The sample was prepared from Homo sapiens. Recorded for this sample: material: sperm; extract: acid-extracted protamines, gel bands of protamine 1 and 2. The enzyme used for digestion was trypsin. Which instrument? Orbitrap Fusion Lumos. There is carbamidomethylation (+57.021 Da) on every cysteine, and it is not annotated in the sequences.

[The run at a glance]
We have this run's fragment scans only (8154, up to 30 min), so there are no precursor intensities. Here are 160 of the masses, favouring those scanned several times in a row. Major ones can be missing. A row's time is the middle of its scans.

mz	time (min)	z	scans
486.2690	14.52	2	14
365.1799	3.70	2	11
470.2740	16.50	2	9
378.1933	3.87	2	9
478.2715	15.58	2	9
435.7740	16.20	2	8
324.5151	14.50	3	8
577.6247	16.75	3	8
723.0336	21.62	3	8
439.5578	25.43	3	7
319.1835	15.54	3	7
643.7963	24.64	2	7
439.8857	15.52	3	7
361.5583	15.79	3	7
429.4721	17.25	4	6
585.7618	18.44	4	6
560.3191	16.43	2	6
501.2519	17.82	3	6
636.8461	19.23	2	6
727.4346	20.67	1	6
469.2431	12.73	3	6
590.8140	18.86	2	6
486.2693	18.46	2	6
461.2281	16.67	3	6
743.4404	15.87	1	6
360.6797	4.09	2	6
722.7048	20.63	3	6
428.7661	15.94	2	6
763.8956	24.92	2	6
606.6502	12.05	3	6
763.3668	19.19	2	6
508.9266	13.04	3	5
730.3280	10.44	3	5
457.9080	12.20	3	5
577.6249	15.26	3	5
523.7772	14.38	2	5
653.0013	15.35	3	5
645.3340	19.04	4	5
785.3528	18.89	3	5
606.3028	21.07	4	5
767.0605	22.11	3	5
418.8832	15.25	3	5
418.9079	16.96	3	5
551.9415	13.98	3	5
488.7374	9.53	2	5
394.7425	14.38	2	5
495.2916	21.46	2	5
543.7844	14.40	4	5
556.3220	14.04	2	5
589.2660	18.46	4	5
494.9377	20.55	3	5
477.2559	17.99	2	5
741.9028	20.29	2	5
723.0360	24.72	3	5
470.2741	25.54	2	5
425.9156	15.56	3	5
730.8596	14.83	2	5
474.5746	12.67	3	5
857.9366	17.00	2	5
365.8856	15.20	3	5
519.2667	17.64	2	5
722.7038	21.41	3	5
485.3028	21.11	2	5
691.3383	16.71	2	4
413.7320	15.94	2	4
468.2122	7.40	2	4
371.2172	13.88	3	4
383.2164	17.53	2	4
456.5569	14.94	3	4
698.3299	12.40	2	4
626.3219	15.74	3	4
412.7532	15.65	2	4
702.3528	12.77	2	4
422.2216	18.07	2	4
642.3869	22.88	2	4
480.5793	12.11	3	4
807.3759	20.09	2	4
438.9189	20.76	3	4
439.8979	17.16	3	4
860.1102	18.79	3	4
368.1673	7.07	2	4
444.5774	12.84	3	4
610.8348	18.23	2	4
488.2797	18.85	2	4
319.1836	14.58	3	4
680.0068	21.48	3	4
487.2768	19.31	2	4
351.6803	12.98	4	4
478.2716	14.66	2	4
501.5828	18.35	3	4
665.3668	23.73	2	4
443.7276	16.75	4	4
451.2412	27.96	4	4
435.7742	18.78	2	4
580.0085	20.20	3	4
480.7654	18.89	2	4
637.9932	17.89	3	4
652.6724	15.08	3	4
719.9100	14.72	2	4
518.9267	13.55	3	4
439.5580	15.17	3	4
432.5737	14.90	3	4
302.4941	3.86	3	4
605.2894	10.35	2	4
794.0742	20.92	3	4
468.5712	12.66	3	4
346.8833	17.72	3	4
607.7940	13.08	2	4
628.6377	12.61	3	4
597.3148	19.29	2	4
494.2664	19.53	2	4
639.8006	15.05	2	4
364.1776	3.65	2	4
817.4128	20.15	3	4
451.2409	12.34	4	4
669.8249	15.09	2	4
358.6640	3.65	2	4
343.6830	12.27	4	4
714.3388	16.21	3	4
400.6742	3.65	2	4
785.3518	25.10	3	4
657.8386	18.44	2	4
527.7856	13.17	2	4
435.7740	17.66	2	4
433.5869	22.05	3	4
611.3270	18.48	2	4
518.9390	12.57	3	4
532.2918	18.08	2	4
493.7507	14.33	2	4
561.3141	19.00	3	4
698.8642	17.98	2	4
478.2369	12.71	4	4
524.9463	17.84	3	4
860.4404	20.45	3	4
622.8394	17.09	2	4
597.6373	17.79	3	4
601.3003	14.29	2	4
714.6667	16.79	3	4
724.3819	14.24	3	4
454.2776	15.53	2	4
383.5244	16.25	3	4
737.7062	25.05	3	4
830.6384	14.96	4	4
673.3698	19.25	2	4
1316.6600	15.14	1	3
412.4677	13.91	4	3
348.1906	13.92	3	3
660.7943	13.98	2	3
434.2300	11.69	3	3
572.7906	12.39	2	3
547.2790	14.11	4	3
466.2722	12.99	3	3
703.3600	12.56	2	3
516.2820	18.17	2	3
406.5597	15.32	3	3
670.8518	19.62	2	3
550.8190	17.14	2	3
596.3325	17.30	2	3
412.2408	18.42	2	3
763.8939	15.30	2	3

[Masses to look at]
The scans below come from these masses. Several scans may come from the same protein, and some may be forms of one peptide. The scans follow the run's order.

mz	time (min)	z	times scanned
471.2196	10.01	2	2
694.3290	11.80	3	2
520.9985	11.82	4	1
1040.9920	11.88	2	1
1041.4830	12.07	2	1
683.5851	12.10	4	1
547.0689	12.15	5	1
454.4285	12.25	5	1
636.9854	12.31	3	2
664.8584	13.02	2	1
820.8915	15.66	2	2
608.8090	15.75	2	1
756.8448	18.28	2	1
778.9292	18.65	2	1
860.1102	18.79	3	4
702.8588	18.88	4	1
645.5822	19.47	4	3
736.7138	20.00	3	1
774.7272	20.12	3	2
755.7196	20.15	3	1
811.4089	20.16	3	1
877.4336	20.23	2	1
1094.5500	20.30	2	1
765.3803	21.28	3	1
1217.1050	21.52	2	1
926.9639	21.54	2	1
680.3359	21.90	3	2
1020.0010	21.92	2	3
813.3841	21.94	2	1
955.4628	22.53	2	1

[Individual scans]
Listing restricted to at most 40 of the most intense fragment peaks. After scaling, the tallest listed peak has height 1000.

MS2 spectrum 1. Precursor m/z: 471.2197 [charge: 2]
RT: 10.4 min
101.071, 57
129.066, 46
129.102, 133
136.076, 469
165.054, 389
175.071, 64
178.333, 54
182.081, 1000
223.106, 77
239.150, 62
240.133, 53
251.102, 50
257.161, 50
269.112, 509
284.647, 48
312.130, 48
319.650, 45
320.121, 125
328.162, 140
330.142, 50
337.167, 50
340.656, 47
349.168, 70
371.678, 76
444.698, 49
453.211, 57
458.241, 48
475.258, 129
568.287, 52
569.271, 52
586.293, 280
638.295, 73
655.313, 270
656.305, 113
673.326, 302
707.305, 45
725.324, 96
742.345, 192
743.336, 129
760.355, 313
Labelled peaks:
182.08: y1+
269.11: y2+
257.16: b2+
458.24: b5+
586.29: b6+
673.33: b7+
337.17: b7++
760.36: b8+
251.10: y2-H2O+
239.15: b2-H2O+
240.13: b2-NH3+
568.29: b6-H2O+
569.27: b6-NH3+
284.65: b6-H2O++
655.31: b7-H2O+
656.31: b7-NH3+
328.16: b7-H2O++
742.35: b8-H2O+
743.34: b8-NH3+
371.68: b8-H2O++
175.07: internal-SS
330.14: internal-QGGS
101.07: imm. Q
136.08: imm. Y
Hits:
#1 KQGGSQSSY - 0.99
Source protein: Semenogelin-1 (SEMG1, P04279)

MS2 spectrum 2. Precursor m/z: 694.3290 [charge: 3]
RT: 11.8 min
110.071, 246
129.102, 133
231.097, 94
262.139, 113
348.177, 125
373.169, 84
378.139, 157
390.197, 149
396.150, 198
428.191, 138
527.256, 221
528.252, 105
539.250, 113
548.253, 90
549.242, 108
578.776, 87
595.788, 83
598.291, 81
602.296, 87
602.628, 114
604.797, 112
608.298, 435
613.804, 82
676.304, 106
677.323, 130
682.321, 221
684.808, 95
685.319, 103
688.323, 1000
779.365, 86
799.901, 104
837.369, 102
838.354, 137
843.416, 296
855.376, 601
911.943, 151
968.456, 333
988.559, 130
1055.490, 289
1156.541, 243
Labelled peaks:
262.14: y2+
390.20: y3+
527.26: y4+
598.29: y5+
348.18: y6++
855.38: y7+
428.19: y7++
968.46: y8+
1055.49: y9+
528.25: y9++
1156.54: y10+
578.78: y10++
799.90: y14++
843.42: y15++
911.94: y16++
608.30: y16+++
396.15: b3+
613.80: b11++
129.10: y1-H2O+
373.17: y3-NH3+
837.37: y7-H2O+
838.35: y7-NH3+
378.14: b3-H2O+
779.37: b7-H2O+
548.25: b10-H2O++
604.80: b11-H2O++
684.81: b12-H2O++
231.10: a2+
688.32: p-H2O+++
549.24: internal-PAHQD
110.07: imm. H
Hits:
#1 EEHSSKVQTSLCPAHQDK - 0.99
Source protein: Semenogelin-1 (SEMG1, P04279)

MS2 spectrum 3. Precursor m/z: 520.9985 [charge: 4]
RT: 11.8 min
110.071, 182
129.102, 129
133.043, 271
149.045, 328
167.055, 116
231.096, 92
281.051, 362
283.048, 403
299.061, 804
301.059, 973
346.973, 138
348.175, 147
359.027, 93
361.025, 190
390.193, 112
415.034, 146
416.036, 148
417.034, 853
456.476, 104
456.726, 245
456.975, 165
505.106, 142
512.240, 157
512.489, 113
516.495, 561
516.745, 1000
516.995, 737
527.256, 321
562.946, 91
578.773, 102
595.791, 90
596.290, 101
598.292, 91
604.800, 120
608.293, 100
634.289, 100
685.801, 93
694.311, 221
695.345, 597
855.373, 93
The same neutral mass as scan 2, in a different charge state and at about the same time. The peaks in common include that scan's y3+, y4+, y5+, y6++, y7+, y10++ and y16+++.
Labelled peaks:
390.19: y3+
527.26: y4+
598.29: y5+
695.35: y6+
348.18: y6++
855.37: y7+
578.77: y10++
608.29: y16+++
456.48: y16++++
129.10: y1-H2O+
634.29: y11-NH3++
604.80: b11-H2O++
231.10: a2+
516.50: p-H2O++++
516.75: p-NH3++++
110.07: imm. H
133.04: imm. C(cam)
517.00: p-NH3++++ M+1
Hits:
#1 EEHSSKVQTSLCPAHQDK - 0.90
Source protein: Semenogelin-1 (SEMG1, P04279)

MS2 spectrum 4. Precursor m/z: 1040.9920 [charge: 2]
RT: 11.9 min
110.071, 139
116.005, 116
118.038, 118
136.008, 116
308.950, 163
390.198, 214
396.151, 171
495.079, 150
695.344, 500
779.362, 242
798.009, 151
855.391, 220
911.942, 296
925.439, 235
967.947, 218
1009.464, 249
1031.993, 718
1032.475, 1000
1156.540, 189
Same neutral mass as scan 2, at another charge and at about the same time. The peaks in common include that scan's b3+, y3+, y7+, y10+ and y16++.
Labelled peaks:
390.20: y3+
695.34: y6+
855.39: y7+
1156.54: y10+
911.94: y16++
396.15: b3+
925.44: b8+
967.95: b17++
779.36: b7-H2O+
1009.46: b9-NH3+
1031.99: p-H2O++
1032.48: p-NH3++
110.07: imm. H
Hits:
#1 EEHSSKVQTSLCPAHQDK - 0.90
Source protein: Semenogelin-1 (SEMG1, P04279)

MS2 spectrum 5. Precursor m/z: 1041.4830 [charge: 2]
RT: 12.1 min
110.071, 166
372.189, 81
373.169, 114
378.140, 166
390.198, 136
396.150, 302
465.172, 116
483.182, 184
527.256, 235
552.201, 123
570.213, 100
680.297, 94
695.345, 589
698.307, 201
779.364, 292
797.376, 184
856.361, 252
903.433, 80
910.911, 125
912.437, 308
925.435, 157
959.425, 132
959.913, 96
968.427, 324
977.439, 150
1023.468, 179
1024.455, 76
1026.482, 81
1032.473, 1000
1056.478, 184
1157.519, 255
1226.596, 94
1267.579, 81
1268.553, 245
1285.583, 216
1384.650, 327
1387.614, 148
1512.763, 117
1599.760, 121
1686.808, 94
Labelled peaks: nothing assigned
Hits: no peptide assigned

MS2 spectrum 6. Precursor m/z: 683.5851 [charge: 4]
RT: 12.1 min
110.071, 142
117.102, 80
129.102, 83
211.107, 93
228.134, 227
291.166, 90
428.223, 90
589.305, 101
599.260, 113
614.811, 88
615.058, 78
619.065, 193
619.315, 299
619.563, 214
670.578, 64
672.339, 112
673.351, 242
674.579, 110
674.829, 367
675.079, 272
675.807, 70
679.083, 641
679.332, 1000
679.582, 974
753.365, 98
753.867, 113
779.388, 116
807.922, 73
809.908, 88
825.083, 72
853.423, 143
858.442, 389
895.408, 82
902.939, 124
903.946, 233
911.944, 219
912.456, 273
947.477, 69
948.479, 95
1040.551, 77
Compared with scan 2, the neutral mass is about 650.35 Da heavier. Moved by the same mass, divided by the ion's charge: that scan's y3+ to 1040.55 (y9+ here), y6++ to 673.35 (y12++ here), y7++ to 753.37 (y13++ here), y9++ to 853.42 (y15++ here), y10++ to 903.95 (y16++ here).
Labelled peaks:
291.17: y3+
428.22: y4+
1040.55: y9+
589.31: y10++
673.35: y12++
753.37: y13++
809.91: y14++
853.42: y15++
903.95: y16++
779.39: y21+++
825.08: y22+++
619.07: y22++++
129.10: y1-H2O+
679.08: p-H2O++++
679.33: p-NH3++++
110.07: imm. H
619.32: y22++++ M+1
619.56: y22++++ M+2
679.58: p-NH3++++ M+1
753.87: y13++ M+1
Hits:
#1 EEHSSKVQTSLCPAHQDKLQHGSK - 0.90
Source protein: Semenogelin-1 (SEMG1, P04279)

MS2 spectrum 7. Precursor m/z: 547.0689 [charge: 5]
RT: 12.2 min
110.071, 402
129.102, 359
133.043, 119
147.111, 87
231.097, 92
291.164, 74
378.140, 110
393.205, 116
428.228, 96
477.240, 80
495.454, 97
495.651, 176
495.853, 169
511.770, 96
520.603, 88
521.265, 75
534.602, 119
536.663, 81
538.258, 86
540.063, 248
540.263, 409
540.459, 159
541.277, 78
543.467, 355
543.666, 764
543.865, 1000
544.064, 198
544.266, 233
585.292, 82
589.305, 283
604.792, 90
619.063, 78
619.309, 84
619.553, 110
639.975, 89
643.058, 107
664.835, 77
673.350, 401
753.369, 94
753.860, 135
The same neutral mass as scan 6, in a different charge state and at about the same time. Shared peaks include scan 6's y3+, y4+, y10++, y12++ and y13++.
Labelled peaks:
147.11: y1+
291.16: y3+
428.23: y4+
589.31: y10++
393.21: y10+++
673.35: y12++
753.37: y13++
495.45: y22^5
129.10: y1-H2O+
511.77: y9-H2O++
664.84: y12-NH3++
378.14: b3-H2O+
604.79: b11-H2O++
231.10: a2+
543.47: p-H2O^5
543.67: p-NH3^5
110.07: imm. H
133.04: imm. C(cam)
495.65: y22^5 M+1
495.85: y22^5 M+2
543.87: p-NH3^5 M+1
544.06: p-NH3^5 M+2
544.27: p-NH3^5 M+3
Hits:
#1 EEHSSKVQTSLCPAHQDKLQHGSK - 0.90
Source protein: Semenogelin-1 (SEMG1, P04279)

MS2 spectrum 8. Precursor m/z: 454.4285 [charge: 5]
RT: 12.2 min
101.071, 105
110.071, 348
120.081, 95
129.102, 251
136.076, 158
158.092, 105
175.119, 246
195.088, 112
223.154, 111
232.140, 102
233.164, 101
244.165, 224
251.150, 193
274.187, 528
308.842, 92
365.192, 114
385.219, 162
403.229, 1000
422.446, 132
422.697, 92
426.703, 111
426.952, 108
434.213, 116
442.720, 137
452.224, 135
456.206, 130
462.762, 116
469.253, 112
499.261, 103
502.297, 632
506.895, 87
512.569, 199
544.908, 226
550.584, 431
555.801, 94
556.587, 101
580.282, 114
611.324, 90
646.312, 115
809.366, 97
Labelled peaks:
175.12: y1+
274.19: y2+
403.23: y3+
502.30: y4+
556.59: b14+++
158.09: y1-NH3+
385.22: y3-H2O+
456.21: b4-H2O+
195.09: internal-GH
101.07: imm. Q
110.07: imm. H
136.08: imm. Y
Hits:
#1 ETKN[+0.9840]SHQNKGHYQNVVEVR - 0.35
#2 ETKNSHQN[+0.9840]KGHYQNVVEVR - 0.20
#3 ETKNSHQNKGHYQ[+0.9840]NVVEVR - 0.10
#4 ETKNSHQ[+0.9840]NKGHYQNVVEVR - 0.10
Positional isomers that this scan does not fully resolve.
Source protein: Semenogelin-1 (SEMG1, P04279), if the peptide is right

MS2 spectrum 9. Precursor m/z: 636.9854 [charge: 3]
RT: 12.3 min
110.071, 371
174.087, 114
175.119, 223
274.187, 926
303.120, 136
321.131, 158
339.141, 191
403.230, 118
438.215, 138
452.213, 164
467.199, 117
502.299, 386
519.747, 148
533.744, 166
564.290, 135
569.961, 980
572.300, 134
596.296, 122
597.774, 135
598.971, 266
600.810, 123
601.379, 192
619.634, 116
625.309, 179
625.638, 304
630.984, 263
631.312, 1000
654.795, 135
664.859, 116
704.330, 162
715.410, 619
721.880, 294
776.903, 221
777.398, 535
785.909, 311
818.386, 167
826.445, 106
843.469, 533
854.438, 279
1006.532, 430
Labelled peaks:
175.12: y1+
274.19: y2+
403.23: y3+
502.30: y4+
715.41: y6+
843.47: y7+
1006.53: y8+
572.30: y9++
600.81: y10++
664.86: y11++
721.88: y12++
785.91: y13++
854.44: y14++
569.96: y14+++
598.97: y15+++
339.14: b3+
467.20: b4+
452.21: b8++
533.74: b9++
597.77: b10++
654.80: b11++
704.33: b12++
818.39: b14++
826.45: y7-NH3+
776.90: y13-H2O++
777.40: y13-NH3++
321.13: b3-H2O+
174.09: a2+
630.98: p-H2O+++
631.31: p-NH3+++
110.07: imm. H
Hits:
#1 NSHQNKGHYQNVVEVR - 0.99
Source protein: Semenogelin-1 (SEMG1, P04279)

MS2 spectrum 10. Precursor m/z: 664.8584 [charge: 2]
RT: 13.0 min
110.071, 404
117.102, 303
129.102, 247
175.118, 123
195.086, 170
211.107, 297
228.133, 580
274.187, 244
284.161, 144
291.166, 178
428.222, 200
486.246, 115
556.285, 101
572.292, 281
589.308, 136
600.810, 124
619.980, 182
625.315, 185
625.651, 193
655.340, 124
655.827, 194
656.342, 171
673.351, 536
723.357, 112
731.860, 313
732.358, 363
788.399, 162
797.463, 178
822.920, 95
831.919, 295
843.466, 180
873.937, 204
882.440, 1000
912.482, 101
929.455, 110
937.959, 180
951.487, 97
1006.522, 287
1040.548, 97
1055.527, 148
Relative to scan 9, this peptide measures about 580.23 Da lighter. Recurring here: scan 9's y1+, y2+, y7+, y8+, y9++ and y10++.
Labelled peaks:
175.12: y1+
274.19: y2+
843.47: y7+
1006.52: y8+
572.29: y9++
600.81: y10++
486.25: b4+
1055.53: b9+
656.34: p-NH3++
110.07: imm. H
Hits:
#1 KGHYQNVVEVR - 0.99
Source protein: Semenogelin-1 (SEMG1, P04279)

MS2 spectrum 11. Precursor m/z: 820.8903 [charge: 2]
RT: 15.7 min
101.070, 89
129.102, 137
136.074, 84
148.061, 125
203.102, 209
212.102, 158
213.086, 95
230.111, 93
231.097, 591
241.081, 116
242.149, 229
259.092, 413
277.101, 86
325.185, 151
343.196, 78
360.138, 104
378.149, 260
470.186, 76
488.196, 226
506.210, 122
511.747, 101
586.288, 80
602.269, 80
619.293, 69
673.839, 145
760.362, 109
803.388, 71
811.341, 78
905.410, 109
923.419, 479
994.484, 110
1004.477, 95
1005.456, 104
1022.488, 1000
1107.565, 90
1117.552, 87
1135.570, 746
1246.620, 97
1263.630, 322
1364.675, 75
Labelled peaks:
148.06: y1+
277.10: y2+
378.15: y3+
506.21: y4+
619.29: y5+
586.29: b6+
760.36: b8+
923.42: b9+
1022.49: b10+
511.75: b10++
1135.57: b11+
1263.63: b12+
1364.68: b13+
259.09: y2-H2O+
360.14: y3-H2O+
488.20: y4-H2O+
602.27: y5-NH3+
905.41: b9-H2O+
1004.48: b10-H2O+
1005.46: b10-NH3+
1117.55: b11-H2O+
673.84: b13-H2O++
203.10: internal-TE-CO
212.10: internal-QT-H2O
213.09: internal-TE-H2O
230.11: internal-QT
231.10: internal-TE
242.15: internal-LQ
325.19: internal-LQT-H2O
343.20: internal-LQT
101.07: imm. Q
136.07: imm. Y
Hits:
#1 KQGGSQSSYVLQTEE - 0.99
Source protein: Semenogelin-1 (SEMG1, P04279)

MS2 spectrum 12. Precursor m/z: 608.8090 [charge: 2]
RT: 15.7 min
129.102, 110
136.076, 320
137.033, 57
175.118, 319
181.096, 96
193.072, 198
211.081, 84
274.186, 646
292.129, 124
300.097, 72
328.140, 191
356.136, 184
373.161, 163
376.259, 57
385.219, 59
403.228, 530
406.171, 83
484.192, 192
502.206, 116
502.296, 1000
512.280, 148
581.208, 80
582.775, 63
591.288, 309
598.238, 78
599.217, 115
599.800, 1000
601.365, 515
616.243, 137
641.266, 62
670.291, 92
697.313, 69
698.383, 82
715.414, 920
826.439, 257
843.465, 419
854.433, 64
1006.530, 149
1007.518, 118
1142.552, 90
Against scan 10, the neutral mass is about 112.10 Da lighter. Shared peaks include that scan's y1+, y2+, y7+ and y8+.
Labelled peaks:
175.12: y1+
274.19: y2+
403.23: y3+
502.30: y4+
601.37: y5+
715.41: y6+
843.47: y7+
1006.53: y8+
211.08: b2+
502.21: b4+
616.24: b5+
385.22: y3-H2O+
698.38: y6-NH3+
826.44: y7-NH3+
1142.55: y9-NH3+
193.07: b2-H2O+
356.14: b3-H2O+
484.19: b4-H2O+
598.24: b5-H2O+
599.22: b5-NH3+
599.80: p-H2O++
292.13: internal-YQ
406.17: internal-YQN
136.08: imm. Y
Hits:
#1 GH[+15.9949]YQNVVEVR - 0.75
Source protein: Semenogelin-1 (SEMG1, P04279), if the peptide is right

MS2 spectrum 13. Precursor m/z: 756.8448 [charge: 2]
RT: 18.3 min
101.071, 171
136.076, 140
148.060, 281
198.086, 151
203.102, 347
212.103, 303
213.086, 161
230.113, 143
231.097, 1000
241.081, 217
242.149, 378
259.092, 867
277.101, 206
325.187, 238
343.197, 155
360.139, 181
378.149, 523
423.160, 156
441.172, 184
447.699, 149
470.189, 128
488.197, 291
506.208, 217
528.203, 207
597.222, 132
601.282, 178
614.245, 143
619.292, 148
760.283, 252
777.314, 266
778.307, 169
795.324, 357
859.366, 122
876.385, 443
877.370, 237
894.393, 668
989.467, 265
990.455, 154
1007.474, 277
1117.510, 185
Relative to scan 11, this peptide measures about 128.09 Da lighter. Shared peaks include that scan's y1+, y2+, y3+, y4+ and y5+. Moved by the same mass: that scan's b9+ to 795.32 (b8+ here), b10+ to 894.39 (b9+ here), b11+ to 1007.47 (b10+ here).
Labelled peaks:
148.06: y1+
277.10: y2+
378.15: y3+
506.21: y4+
619.29: y5+
795.32: b8+
894.39: b9+
1007.47: b10+
259.09: y2-H2O+
360.14: y3-H2O+
488.20: y4-H2O+
601.28: y5-H2O+
441.17: b5-NH3+
528.20: b6-NH3+
614.25: b7-H2O+
777.31: b8-H2O+
876.39: b9-H2O+
877.37: b9-NH3+
989.47: b10-H2O+
990.46: b10-NH3+
101.07: a1+
203.10: internal-TE-CO
212.10: internal-QT-H2O
213.09: internal-TE-H2O
230.11: internal-QT
231.10: internal-TE
242.15: internal-LQ
325.19: internal-LQT-H2O
343.20: internal-LQT
136.08: imm. Y
Hits:
#1 QGGSQSSYVLQTEE - 0.90
Source protein: Semenogelin-1 (SEMG1, P04279) (or a close relative)

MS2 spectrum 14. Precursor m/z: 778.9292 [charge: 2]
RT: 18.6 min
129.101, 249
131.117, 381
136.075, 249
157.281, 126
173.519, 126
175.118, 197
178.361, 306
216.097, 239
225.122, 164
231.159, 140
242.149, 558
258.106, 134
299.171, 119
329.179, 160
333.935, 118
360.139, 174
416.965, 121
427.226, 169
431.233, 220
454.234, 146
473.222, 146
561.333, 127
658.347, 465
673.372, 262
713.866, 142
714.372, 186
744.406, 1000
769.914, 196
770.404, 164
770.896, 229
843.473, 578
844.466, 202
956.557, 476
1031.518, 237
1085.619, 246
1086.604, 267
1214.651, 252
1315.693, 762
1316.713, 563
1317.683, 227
Labelled peaks:
175.12: y1+
431.23: y3+
673.37: y5+
744.41: y6+
843.47: y7+
956.56: y8+
1214.65: y10+
1315.69: y11+
658.35: y11++
242.15: b2+
714.37: b6+
713.87: y12-NH3++
225.12: b2-NH3+
454.23: b4-H2O+
769.91: p-H2O++
770.40: p-NH3++
360.14: internal-TEE
473.22: internal-TEEL
Hits:
#1 LQTEELVANKQQR - 0.90
Source protein: Semenogelin-1 (SEMG1, P04279)

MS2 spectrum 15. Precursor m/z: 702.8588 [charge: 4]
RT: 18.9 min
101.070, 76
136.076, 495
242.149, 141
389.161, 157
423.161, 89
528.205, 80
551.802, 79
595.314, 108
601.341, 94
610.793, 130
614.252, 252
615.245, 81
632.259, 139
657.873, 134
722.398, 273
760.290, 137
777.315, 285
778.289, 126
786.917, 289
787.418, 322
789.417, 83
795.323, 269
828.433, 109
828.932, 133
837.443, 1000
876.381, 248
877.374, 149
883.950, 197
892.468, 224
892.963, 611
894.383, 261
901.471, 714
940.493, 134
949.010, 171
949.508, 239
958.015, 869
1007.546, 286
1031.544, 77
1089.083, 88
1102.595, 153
Labelled peaks:
789.42: y6+
1031.54: y8+
1102.60: y9+
551.80: y9++
601.34: y10++
657.87: y11++
722.40: y12++
786.92: y13++
837.44: y14++
901.47: y15++
958.02: y16++
1007.55: y17++
1089.08: y18++
632.26: b7+
795.32: b8+
894.38: b9+
828.43: y14-H2O++
828.93: y14-NH3++
892.47: y15-H2O++
892.96: y15-NH3++
949.01: y16-H2O++
949.51: y16-NH3++
528.21: b6-NH3+
614.25: b7-H2O+
777.32: b8-H2O+
778.29: b8-NH3+
876.38: b9-H2O+
877.37: b9-NH3+
101.07: a1+
242.15: internal-LQ
136.08: imm. Y
787.42: y13++ M+1
Hits:
#1 QGGSQSSYVLQTEELVANKQQRETK - 0.99
Source protein: Semenogelin-1 (SEMG1, P04279)

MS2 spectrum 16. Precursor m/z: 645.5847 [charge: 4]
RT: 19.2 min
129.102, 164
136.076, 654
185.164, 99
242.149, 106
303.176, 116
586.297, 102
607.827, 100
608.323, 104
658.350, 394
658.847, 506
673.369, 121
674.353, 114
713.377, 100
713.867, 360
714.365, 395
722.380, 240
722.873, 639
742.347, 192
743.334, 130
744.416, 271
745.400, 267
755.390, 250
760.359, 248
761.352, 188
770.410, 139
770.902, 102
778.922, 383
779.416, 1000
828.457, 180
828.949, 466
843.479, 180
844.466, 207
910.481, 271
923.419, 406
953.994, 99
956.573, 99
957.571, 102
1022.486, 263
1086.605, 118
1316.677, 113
Labelled peaks:
303.18: y2+
673.37: y5+
744.42: y6+
843.48: y7+
956.57: y8+
607.83: y10++
658.35: y11++
722.87: y12++
779.42: y13++
828.95: y14++
910.48: y15++
953.99: y16++
586.30: b6+
760.36: b8+
923.42: b9+
1022.49: b10+
713.87: y12-H2O++
714.37: y12-NH3++
770.41: y13-H2O++
770.90: y13-NH3++
742.35: b8-H2O+
743.33: b8-NH3+
136.08: imm. Y
658.85: y11++ M+1
957.57: y8+ M+1
Hits:
#1 KQGGSQSSYVLQ[+0.9840]TEELVANKQQR - 0.40
#2 KQGGSQSSYVLQTEELVANKQQR with an M+1 precursor - 0.20
#3 KQGGSQSSYVLQTEELVAN[+0.9840]KQQR - 0.15
#4 KQGGSQSSYVLQTEELVANKQ[+0.9840]QR - 0.10
Source protein: Semenogelin-1 (SEMG1, P04279)

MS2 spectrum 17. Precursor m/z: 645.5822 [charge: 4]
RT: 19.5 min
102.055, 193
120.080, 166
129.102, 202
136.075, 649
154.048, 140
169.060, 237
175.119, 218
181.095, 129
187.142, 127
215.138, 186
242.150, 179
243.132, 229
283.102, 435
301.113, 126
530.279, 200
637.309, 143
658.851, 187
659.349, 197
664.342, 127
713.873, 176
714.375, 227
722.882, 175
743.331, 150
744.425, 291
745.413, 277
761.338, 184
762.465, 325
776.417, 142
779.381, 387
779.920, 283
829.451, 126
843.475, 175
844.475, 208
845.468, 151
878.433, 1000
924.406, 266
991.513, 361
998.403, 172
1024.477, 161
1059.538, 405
Labelled peaks:
175.12: y1+
744.43: y6+
843.48: y7+
761.34: b8+
924.41: b9+
713.87: y12-NH3++
120.08: b2-H2O++
743.33: b8-H2O+
102.06: imm. E
136.08: imm. Y
714.38: y12-NH3++ M+1
Hits:
#1 KQGGSQ[+0.9840]SSYVLQTEELVANKQQR - 0.25
#2 KQ[+0.9840]GGSQSSYVLQTEELVANKQQR - 0.25
Positional isomers that this scan does not fully resolve.
Source protein: Semenogelin-1 (SEMG1, P04279), if the peptide is right

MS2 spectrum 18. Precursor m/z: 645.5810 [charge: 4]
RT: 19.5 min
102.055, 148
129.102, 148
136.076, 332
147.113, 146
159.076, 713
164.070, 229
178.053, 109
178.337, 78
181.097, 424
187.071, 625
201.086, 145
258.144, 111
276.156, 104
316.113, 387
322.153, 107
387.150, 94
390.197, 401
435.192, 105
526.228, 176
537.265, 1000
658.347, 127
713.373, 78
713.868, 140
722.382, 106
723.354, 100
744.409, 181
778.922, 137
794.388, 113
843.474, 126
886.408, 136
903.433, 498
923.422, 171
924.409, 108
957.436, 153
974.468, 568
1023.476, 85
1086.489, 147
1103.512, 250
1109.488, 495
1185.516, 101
Against scan 14, this peptide measures about 1022.45 Da heavier. Recurring here: that scan's y6+, y7+ and y11++.
Labelled peaks:
744.41: y6+
843.47: y7+
658.35: y11++
722.38: y12++
778.92: y13++
258.14: b2+
924.41: b9+
1023.48: b10+
713.37: y12-H2O++
713.87: y12-NH3++
102.06: imm. E
136.08: imm. Y
Hits:
#1 KQ[+0.9840]GGSQSSYVLQTEELVANKQQR - 0.70
#2 KQGGSQ[+0.9840]SSYVLQTEELVANKQQR - 0.15
Positional isomers that this scan does not fully resolve.
Source protein: Semenogelin-1 (SEMG1, P04279)

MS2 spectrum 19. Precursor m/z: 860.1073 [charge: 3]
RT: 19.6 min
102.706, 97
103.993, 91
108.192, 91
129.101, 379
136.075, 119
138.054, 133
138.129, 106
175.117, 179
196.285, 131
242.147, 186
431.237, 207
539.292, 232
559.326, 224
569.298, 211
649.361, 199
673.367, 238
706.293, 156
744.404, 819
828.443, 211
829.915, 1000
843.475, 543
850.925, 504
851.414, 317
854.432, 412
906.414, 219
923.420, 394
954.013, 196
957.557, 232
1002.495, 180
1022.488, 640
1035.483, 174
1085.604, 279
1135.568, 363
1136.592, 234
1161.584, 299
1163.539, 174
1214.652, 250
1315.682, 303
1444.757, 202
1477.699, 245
Compared with scan 11, this peptide measures about 937.53 Da heavier. The peaks in common include scan 11's b9+, b10+ and b11+. Moved by the same mass: that scan's y1+ to 1085.60 (y9+ here), y2+ to 1214.65 (y10+ here), y3+ to 1315.68 (y11+ here).
Labelled peaks:
175.12: y1+
431.24: y3+
559.33: y4+
673.37: y5+
744.40: y6+
843.48: y7+
1085.60: y9+
1214.65: y10+
1315.68: y11+
828.44: y14++
1161.58: y21++
923.42: b9+
1022.49: b10+
1135.57: b11+
854.43: p-NH3+++
242.15: internal-LQ
136.08: imm. Y
Hits:
#1 KQGGSQSSYVLQTEELVANKQQR - 0.90
Source protein: Semenogelin-1 (SEMG1, P04279)

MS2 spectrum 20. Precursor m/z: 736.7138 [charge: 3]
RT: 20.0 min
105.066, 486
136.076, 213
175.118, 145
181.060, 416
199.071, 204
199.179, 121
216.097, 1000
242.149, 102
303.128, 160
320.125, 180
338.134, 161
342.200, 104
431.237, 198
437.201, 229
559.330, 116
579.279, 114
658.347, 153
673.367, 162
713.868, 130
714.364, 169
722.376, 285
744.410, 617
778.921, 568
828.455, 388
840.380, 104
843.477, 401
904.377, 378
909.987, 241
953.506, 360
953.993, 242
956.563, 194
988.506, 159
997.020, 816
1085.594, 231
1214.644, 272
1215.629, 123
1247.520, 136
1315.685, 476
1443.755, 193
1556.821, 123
Compared with scan 19, the neutral mass is about 370.18 Da lighter. The peaks in common include scan 19's y4+, y5+, y6+, y7+, y9+, y10+, y11+ and y14++.
Labelled peaks:
175.12: y1+
431.24: y3+
559.33: y4+
673.37: y5+
744.41: y6+
843.48: y7+
956.56: y8+
1085.59: y9+
1214.64: y10+
1315.69: y11+
658.35: y11++
1443.76: y12+
722.38: y12++
1556.82: y13+
778.92: y13++
828.46: y14++
909.99: y15++
953.51: y16++
997.02: y17++
216.10: b2+
303.13: b3+
713.87: y12-NH3++
988.51: y17-NH3++
199.07: b2-NH3+
242.15: internal-LQ
320.13: internal-SSY-H2O
338.13: internal-SSY
342.20: internal-ELV
437.20: internal-SSYV
136.08: imm. Y
714.36: y12-NH3++ M+1
Hits:
#1 SQSSYVLQTEELVANKQQR - 0.99
Source protein: Semenogelin-1 (SEMG1, P04279)

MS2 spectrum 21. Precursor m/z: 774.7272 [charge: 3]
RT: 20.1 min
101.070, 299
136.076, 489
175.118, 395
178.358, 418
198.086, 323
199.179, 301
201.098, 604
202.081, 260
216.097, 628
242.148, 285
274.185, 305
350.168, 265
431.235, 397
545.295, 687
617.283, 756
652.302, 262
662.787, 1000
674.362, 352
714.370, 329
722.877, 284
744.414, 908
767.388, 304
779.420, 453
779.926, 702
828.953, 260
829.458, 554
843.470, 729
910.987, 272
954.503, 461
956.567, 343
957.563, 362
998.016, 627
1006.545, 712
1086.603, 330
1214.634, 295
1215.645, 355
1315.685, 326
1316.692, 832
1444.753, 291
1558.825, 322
Against scan 20, this peptide measures about 114.04 Da heavier. Recurring here: scan 20's y1+, y3+, y6+, y7+, y8+, y10+ and y11+.
Labelled peaks:
175.12: y1+
431.24: y3+
744.41: y6+
843.47: y7+
956.57: y8+
1214.63: y10+
1315.69: y11+
202.08: b3+
350.17: internal-SYV
101.07: imm. Q
136.08: imm. Y
957.56: y8+ M+1
1215.65: y10+ M+1
Hits:
#1 GGSQSSYVLQTEELVANKQQR - 0.90
Source protein: Semenogelin-1 (SEMG1, P04279)

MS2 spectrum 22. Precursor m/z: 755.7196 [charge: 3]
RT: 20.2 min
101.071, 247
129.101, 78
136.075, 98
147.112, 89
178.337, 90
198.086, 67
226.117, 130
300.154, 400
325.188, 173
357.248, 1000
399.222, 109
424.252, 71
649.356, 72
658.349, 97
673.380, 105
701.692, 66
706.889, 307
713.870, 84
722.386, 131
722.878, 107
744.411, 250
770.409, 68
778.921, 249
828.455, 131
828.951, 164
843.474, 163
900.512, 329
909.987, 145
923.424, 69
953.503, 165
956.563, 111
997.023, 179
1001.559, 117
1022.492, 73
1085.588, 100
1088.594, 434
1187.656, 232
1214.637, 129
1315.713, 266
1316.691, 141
Against scan 20, the neutral mass is about 57.02 Da heavier. Shared peaks include scan 20's y11+, y11++, y12++, y13++, y14++, y15++, y16++ and y17++.
Labelled peaks:
673.38: y5+
744.41: y6+
843.47: y7+
956.56: y8+
1085.59: y9+
1214.64: y10+
1315.71: y11+
658.35: y11++
722.39: y12++
778.92: y13++
828.46: y14++
909.99: y15++
953.50: y16++
997.02: y17++
649.36: y11-H2O++
713.87: y12-NH3++
770.41: y13-NH3++
101.07: imm. Q
136.08: imm. Y
828.95: y14++ M+1
Hits:
#1 GSQSSYVLQTEELVANKQQR - 0.99
Source protein: Semenogelin-1 (SEMG1, P04279)

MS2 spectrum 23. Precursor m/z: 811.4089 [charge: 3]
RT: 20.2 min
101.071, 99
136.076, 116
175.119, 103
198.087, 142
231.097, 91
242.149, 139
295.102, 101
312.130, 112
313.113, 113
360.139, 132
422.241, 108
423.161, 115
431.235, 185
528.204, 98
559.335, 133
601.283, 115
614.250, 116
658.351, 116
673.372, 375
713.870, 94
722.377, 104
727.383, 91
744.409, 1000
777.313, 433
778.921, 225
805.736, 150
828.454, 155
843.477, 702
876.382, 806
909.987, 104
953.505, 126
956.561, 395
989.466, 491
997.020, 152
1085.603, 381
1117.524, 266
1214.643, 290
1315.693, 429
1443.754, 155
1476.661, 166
Compared with scan 21, this peptide measures about 110.05 Da heavier. The peaks in common include that scan's y1+, y3+, y6+, y7+, y8+, y10+ and y11+. Shifted by that mass: scan 21's b3+ to 312.13 (b4+ here).
Labelled peaks:
175.12: y1+
431.24: y3+
559.34: y4+
673.37: y5+
744.41: y6+
843.48: y7+
422.24: y7++
956.56: y8+
1085.60: y9+
1214.64: y10+
1315.69: y11+
658.35: y11++
1443.75: y12+
722.38: y12++
778.92: y13++
828.45: y14++
909.99: y15++
953.51: y16++
997.02: y17++
312.13: b4+
614.25: b7+
777.31: b8+
876.38: b9+
989.47: b10+
1117.52: b11+
1476.66: b14+
727.38: y6-NH3+
713.87: y12-NH3++
295.10: b4-NH3+
423.16: b5-NH3+
101.07: a1+
805.74: p-NH3+++
198.09: internal-S[-18.0106]Q
231.10: internal-TE
242.15: internal-LQ
360.14: internal-TEE
136.08: imm. Y
Hits:
#1 QGGS[-18.0106]QSSYVLQTEELVANKQQR - 0.80
Source protein: Semenogelin-1 (SEMG1, P04279), if the peptide is right

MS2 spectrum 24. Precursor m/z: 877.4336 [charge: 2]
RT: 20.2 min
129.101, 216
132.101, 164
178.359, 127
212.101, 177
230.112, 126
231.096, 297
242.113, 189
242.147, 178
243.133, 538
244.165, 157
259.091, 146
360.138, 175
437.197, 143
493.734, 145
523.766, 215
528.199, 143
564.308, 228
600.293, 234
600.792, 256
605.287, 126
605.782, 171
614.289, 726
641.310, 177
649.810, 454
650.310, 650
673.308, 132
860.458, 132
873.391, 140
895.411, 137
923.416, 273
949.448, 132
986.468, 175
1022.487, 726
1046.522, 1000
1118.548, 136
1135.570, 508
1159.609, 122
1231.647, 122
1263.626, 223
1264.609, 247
Against scan 11, this peptide measures about 113.09 Da heavier. Recurring here: that scan's b9+, b10+, b11+ and b12+.
Labelled peaks:
132.10: y1+
923.42: b9+
1022.49: b10+
1135.57: b11+
1263.63: b12+
243.13: y2-H2O+
1118.55: b11-NH3+
360.14: internal-TEE
437.20: internal-SSYV
Hits:
#1 KQGGSQSSYVLQTEEL - 0.90
Source protein: Semenogelin-1 (SEMG1, P04279)

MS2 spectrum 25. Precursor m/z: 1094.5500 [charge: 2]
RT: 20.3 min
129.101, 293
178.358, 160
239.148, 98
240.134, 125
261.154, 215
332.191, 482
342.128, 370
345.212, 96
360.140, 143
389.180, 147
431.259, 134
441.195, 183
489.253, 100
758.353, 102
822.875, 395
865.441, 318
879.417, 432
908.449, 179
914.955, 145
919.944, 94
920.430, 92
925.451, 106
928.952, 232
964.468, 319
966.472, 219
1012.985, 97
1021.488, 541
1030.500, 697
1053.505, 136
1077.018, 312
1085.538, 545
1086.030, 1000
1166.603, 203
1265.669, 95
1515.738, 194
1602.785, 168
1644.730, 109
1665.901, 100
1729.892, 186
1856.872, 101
Labelled peaks:
261.15: y2+
332.19: y3+
431.26: y4+
925.45: y8+
1053.51: y9+
1166.60: y10+
1265.67: y11+
1515.74: y13+
1602.79: y14+
966.47: y18++
1030.50: y19++
758.35: b14++
1644.73: b15+
822.88: b15++
879.42: b16++
1856.87: b17+
928.95: b17++
964.47: b18++
1021.49: b19++
129.10: y1-H2O+
239.15: b2-H2O+
240.13: b2-NH3+
919.94: b17-H2O++
920.43: b17-NH3++
1012.99: b19-NH3++
1085.54: p-H2O++
1086.03: p-NH3++
Hits:
#1 KQGGSQSSYVLQTEELVANK with a sodium ion in place of a proton (+21.982 Da); the site is not settled - 0.90
Source protein: Semenogelin-1 (SEMG1, P04279)

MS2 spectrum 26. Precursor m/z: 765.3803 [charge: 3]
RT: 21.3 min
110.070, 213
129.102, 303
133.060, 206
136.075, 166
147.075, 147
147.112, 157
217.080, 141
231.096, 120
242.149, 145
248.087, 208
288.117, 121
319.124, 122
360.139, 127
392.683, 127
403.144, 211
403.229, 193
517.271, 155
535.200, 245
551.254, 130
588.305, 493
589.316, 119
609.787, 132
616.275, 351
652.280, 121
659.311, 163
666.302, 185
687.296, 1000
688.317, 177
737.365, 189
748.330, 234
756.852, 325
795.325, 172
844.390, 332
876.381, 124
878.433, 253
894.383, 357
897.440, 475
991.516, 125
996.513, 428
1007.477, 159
Labelled peaks:
147.08: y1+
403.23: y3+
517.27: y4+
588.31: y5+
795.33: b8+
1007.48: b10+
876.38: b9-H2O+
360.14: internal-TEE
136.08: imm. Y
Hits:
#1 QGGSQSSYVLQTEELVANKQQ - 0.90
Source protein: Semenogelin-1 (SEMG1, P04279)

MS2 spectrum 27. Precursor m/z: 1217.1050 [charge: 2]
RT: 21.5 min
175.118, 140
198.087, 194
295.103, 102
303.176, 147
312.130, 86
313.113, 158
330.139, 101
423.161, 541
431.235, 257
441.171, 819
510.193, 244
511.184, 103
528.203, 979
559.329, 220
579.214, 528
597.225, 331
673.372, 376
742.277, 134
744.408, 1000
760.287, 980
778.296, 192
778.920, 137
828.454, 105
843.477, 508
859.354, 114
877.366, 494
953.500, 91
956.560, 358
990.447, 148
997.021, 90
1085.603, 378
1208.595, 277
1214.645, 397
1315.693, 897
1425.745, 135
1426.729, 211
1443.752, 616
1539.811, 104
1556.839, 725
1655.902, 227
Compared with scan 21, this peptide measures about 111.04 Da heavier. The peaks in common include that scan's y1+, y3+, y6+, y7+, y8+, y10+ and y11+. Shifted by that mass: scan 21's b3+ to 313.11 (b4+ here).
Labelled peaks:
175.12: y1+
303.18: y2+
431.24: y3+
559.33: y4+
673.37: y5+
744.41: y6+
843.48: y7+
956.56: y8+
1085.60: y9+
1214.65: y10+
1315.69: y11+
1443.75: y12+
1556.84: y13+
778.92: y13++
1655.90: y14+
828.45: y14++
953.50: y16++
997.02: y17++
313.11: b4+
441.17: b5+
528.20: b6+
778.30: b8+
877.37: b9+
990.45: b10+
1425.75: y12-H2O+
1426.73: y12-NH3+
1539.81: y13-NH3+
295.10: b4-H2O+
423.16: b5-H2O+
510.19: b6-H2O+
597.23: b7-H2O+
760.29: b8-H2O+
859.35: b9-H2O+
198.09: a3+
1208.60: p-NH3++
330.14: internal-GGSQ
Hits:
#1 [-17.0265]-QGGSQSSYVLQTEELVANKQQR - 0.99
Source protein: Semenogelin-1 (SEMG1, P04279)

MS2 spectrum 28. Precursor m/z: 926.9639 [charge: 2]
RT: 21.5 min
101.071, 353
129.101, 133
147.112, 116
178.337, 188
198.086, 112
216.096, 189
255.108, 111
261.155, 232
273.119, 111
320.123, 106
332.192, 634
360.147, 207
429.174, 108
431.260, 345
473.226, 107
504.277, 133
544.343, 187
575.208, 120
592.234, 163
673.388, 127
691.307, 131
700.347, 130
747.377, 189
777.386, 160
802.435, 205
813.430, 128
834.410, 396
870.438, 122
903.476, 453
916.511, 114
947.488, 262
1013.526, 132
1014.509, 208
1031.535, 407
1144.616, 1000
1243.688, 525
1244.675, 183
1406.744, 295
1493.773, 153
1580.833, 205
Against scan 22, the neutral mass is about 412.22 Da lighter. Moved by the same mass: that scan's y5+ to 261.16 (y2+ here), y6+ to 332.19 (y3+ here), y7+ to 431.26 (y4+ here), y8+ to 544.34 (y5+ here), y11+ to 903.48 (y8+ here).
Labelled peaks:
147.11: y1+
261.16: y2+
332.19: y3+
431.26: y4+
544.34: y5+
673.39: y6+
802.44: y7+
903.48: y8+
1031.54: y9+
1144.62: y10+
1243.69: y11+
1406.74: y12+
1493.77: y13+
1580.83: y14+
273.12: b3+
360.15: b4+
129.10: y1-H2O+
1013.53: y9-H2O+
1014.51: y9-NH3+
255.11: b3-H2O+
429.17: b5-H2O+
592.23: b6-H2O+
691.31: b7-H2O+
198.09: internal-SQ-H2O
216.10: internal-SQ
473.23: internal-TEEL
504.28: internal-YVLQ
101.07: imm. Q
Hits:
#1 GSQSSYVLQTEELVANK - 0.99
Source protein: Semenogelin-1 (SEMG1, P04279)

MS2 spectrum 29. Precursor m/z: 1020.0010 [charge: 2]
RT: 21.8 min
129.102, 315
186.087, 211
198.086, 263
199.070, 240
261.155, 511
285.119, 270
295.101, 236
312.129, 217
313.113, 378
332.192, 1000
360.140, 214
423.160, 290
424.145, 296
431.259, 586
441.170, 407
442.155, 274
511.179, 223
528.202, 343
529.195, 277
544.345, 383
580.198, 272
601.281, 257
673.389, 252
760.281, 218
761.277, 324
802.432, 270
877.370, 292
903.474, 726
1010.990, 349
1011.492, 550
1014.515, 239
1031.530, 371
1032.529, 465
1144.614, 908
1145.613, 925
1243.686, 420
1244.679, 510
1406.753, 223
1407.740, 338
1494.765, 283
Against scan 28, this peptide measures about 186.07 Da heavier. Recurring here: that scan's y5+, y6+, y7+, y8+, y9+, y10+, y11+ and y12+.
Labelled peaks:
261.16: y2+
332.19: y3+
431.26: y4+
544.35: y5+
673.39: y6+
802.43: y7+
903.47: y8+
1031.53: y9+
1144.61: y10+
1243.69: y11+
1406.75: y12+
186.09: b2+
129.10: y1-H2O+
1014.52: y9-NH3+
312.13: b4-H2O+
313.11: b4-NH3+
441.17: b5-H2O+
442.16: b5-NH3+
528.20: b6-H2O+
529.20: b6-NH3+
877.37: b9-H2O+
1010.99: p-H2O++
1011.49: p-NH3++
360.14: internal-TEE
1032.53: y9+ M+1
1145.61: y10+ M+1
1244.68: y11+ M+1
Hits:
#1 QGGSQ[+0.9840]SSYVLQTEELVANK - 0.95
Source protein: Semenogelin-1 (SEMG1, P04279)

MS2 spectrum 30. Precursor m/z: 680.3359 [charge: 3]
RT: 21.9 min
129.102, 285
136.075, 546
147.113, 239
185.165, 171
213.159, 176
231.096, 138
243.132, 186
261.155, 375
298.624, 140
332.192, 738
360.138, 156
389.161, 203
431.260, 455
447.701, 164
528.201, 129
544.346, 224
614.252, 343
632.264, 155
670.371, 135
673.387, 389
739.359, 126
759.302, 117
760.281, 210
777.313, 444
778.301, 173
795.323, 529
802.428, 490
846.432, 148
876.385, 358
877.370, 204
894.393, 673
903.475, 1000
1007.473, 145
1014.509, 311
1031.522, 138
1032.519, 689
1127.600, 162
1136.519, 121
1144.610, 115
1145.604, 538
Same neutral mass as scan 29, at another charge and at about the same time. A modification may sit on another residue here, which would move the fragments between the two sites. Recurring here: that scan's y2+, y3+, y4+, y5+, y6+, y7+ and y8+.
Labelled peaks:
147.11: y1+
261.16: y2+
332.19: y3+
431.26: y4+
544.35: y5+
673.39: y6+
802.43: y7+
903.48: y8+
1032.52: y9+
1145.60: y10+
632.26: b7+
795.32: b8+
894.39: b9+
1007.47: b10+
1136.52: b11+
129.10: y1-H2O+
1014.51: y9-H2O+
1127.60: y10-H2O+
846.43: y15-H2O++
528.20: b6-NH3+
614.25: b7-H2O+
777.31: b8-H2O+
778.30: b8-NH3+
876.39: b9-H2O+
877.37: b9-NH3+
185.17: internal-VL-CO
213.16: internal-VL
231.10: internal-Q[+0.9840]T
243.13: internal-LQ[+0.9840]
360.14: internal-Q[+0.9840]TE
136.08: imm. Y
Hits:
#1 QGGSQSSYVLQ[+0.9840]TEELVANK - 0.99
Source protein: Semenogelin-1 (SEMG1, P04279)

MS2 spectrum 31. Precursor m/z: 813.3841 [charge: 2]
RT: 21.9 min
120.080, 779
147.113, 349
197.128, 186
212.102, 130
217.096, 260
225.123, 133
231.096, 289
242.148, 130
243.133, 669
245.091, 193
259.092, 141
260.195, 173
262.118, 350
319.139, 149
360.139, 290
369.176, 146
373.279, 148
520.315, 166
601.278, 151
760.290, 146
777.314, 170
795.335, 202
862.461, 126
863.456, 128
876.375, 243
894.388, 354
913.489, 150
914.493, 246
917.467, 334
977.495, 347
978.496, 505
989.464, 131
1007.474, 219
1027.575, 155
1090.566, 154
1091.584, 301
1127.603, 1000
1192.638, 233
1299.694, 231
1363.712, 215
Compared with scan 13, this peptide measures about 113.08 Da heavier. Shared peaks include scan 13's b8+, b9+ and b10+.
Labelled peaks:
795.34: b8+
894.39: b9+
1007.47: b10+
243.13: y2-H2O+
601.28: y5-H2O+
977.50: y8-NH3+
777.31: b8-H2O+
876.38: b9-H2O+
989.46: b10-H2O+
360.14: internal-TEE
Hits:
#1 QGGSQSSYVLQTEEL - 0.60
Source protein: Semenogelin-1 (SEMG1, P04279) (or a close relative), if the peptide is right

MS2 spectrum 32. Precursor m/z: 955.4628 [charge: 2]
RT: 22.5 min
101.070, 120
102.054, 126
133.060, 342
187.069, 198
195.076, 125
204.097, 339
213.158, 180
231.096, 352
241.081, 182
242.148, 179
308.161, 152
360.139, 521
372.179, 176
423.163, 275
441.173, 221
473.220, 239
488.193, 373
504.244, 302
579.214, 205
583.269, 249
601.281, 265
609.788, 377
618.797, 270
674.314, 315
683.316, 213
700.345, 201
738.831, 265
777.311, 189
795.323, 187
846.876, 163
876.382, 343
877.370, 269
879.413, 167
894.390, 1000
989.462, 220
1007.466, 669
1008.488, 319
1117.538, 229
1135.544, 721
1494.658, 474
Relative to scan 26, this peptide measures about 384.21 Da lighter. The peaks in common include scan 26's b8+ and b10+. Moved by the same mass: scan 26's y4+ to 133.06 (y1+ here), y5+ to 204.10 (y2+ here).
Labelled peaks:
133.06: y1+
204.10: y2+
795.32: b8+
894.39: b9+
1007.47: b10+
1135.54: b11+
1494.66: b14+
187.07: y2-NH3+
441.17: b5-NH3+
777.31: b8-H2O+
876.38: b9-H2O+
877.37: b9-NH3+
989.46: b10-H2O+
1117.54: b11-H2O+
101.07: a1+
213.16: internal-VL
231.10: internal-TE
242.15: internal-LQ
360.14: internal-TEE
473.22: internal-TEEL
488.19: internal-QTEE
102.05: imm. E
Hits:
#1 QGGSQSSYVLQTEELVAN - 0.90
Source protein: Semenogelin-1 (SEMG1, P04279)

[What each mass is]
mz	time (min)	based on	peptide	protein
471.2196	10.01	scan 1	KQGGSQSSY	SEMG1
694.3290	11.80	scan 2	EEHSSKVQTSLCPAHQDK	SEMG1
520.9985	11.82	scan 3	EEHSSKVQTSLCPAHQDK	SEMG1
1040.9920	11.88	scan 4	EEHSSKVQTSLCPAHQDK	SEMG1
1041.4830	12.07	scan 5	unknown	-
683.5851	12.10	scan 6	EEHSSKVQTSLCPAHQDKLQHGSK	SEMG1
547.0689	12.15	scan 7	EEHSSKVQTSLCPAHQDKLQHGSK	SEMG1
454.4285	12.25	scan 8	ETKN[+0.9840]SHQNKGHYQNVVEVR (only a guess)	SEMG1, if the peptide is right
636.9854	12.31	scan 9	NSHQNKGHYQNVVEVR	SEMG1
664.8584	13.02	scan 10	KGHYQNVVEVR	SEMG1
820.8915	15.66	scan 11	KQGGSQSSYVLQTEE	SEMG1
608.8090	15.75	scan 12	GH[+15.9949]YQNVVEVR (uncertain)	SEMG1, if the peptide is right
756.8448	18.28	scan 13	QGGSQSSYVLQTEE	SEMG1 (or a close relative)
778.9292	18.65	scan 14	LQTEELVANKQQR	SEMG1
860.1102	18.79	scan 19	KQGGSQSSYVLQTEELVANKQQR	SEMG1
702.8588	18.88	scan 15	QGGSQSSYVLQTEELVANKQQRETK	SEMG1
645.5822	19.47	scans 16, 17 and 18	KQ[+0.9840]GGSQSSYVLQTEELVANKQQR (site uncertain)	SEMG1
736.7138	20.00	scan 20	SQSSYVLQTEELVANKQQR	SEMG1
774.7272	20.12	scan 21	GGSQSSYVLQTEELVANKQQR	SEMG1
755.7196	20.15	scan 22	GSQSSYVLQTEELVANKQQR	SEMG1
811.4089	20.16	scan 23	QGGS[-18.0106]QSSYVLQTEELVANKQQR (uncertain)	SEMG1, if the peptide is right
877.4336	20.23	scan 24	KQGGSQSSYVLQTEEL	SEMG1
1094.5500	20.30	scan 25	KQGGSQSSYVLQTEELVANK, carrying a sodium ion in place of a proton (+21.982 Da) at an undetermined site	SEMG1
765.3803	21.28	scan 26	QGGSQSSYVLQTEELVANKQQ	SEMG1
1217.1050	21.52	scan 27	[-17.0265]-QGGSQSSYVLQTEELVANKQQR	SEMG1
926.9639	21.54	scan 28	GSQSSYVLQTEELVANK	SEMG1
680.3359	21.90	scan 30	QGGSQSSYVLQ[+0.9840]TEELVANK	SEMG1
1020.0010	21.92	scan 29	QGGSQ[+0.9840]SSYVLQTEELVANK	SEMG1
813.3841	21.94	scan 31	QGGSQSSYVLQTEEL (uncertain)	SEMG1 (or a close relative), if the peptide is right
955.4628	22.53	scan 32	QGGSQSSYVLQTEELVAN	SEMG1

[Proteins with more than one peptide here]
- Scans 1, 2, 3, 4, 6, 7, 9, 10, 11, 13, 14, 15, 16, 18, 19, 20, 21, 22, 24, 25, 26, 27, 28, 29, 30 and 32: 20 peptides of Semenogelin-1 (SEMG1, P04279). These scans cover residues 186-251 of its 462 residues. 1 of the peptides could also come from a close relative. Scans 8, 12, 17, 23 and 31 may belong here too.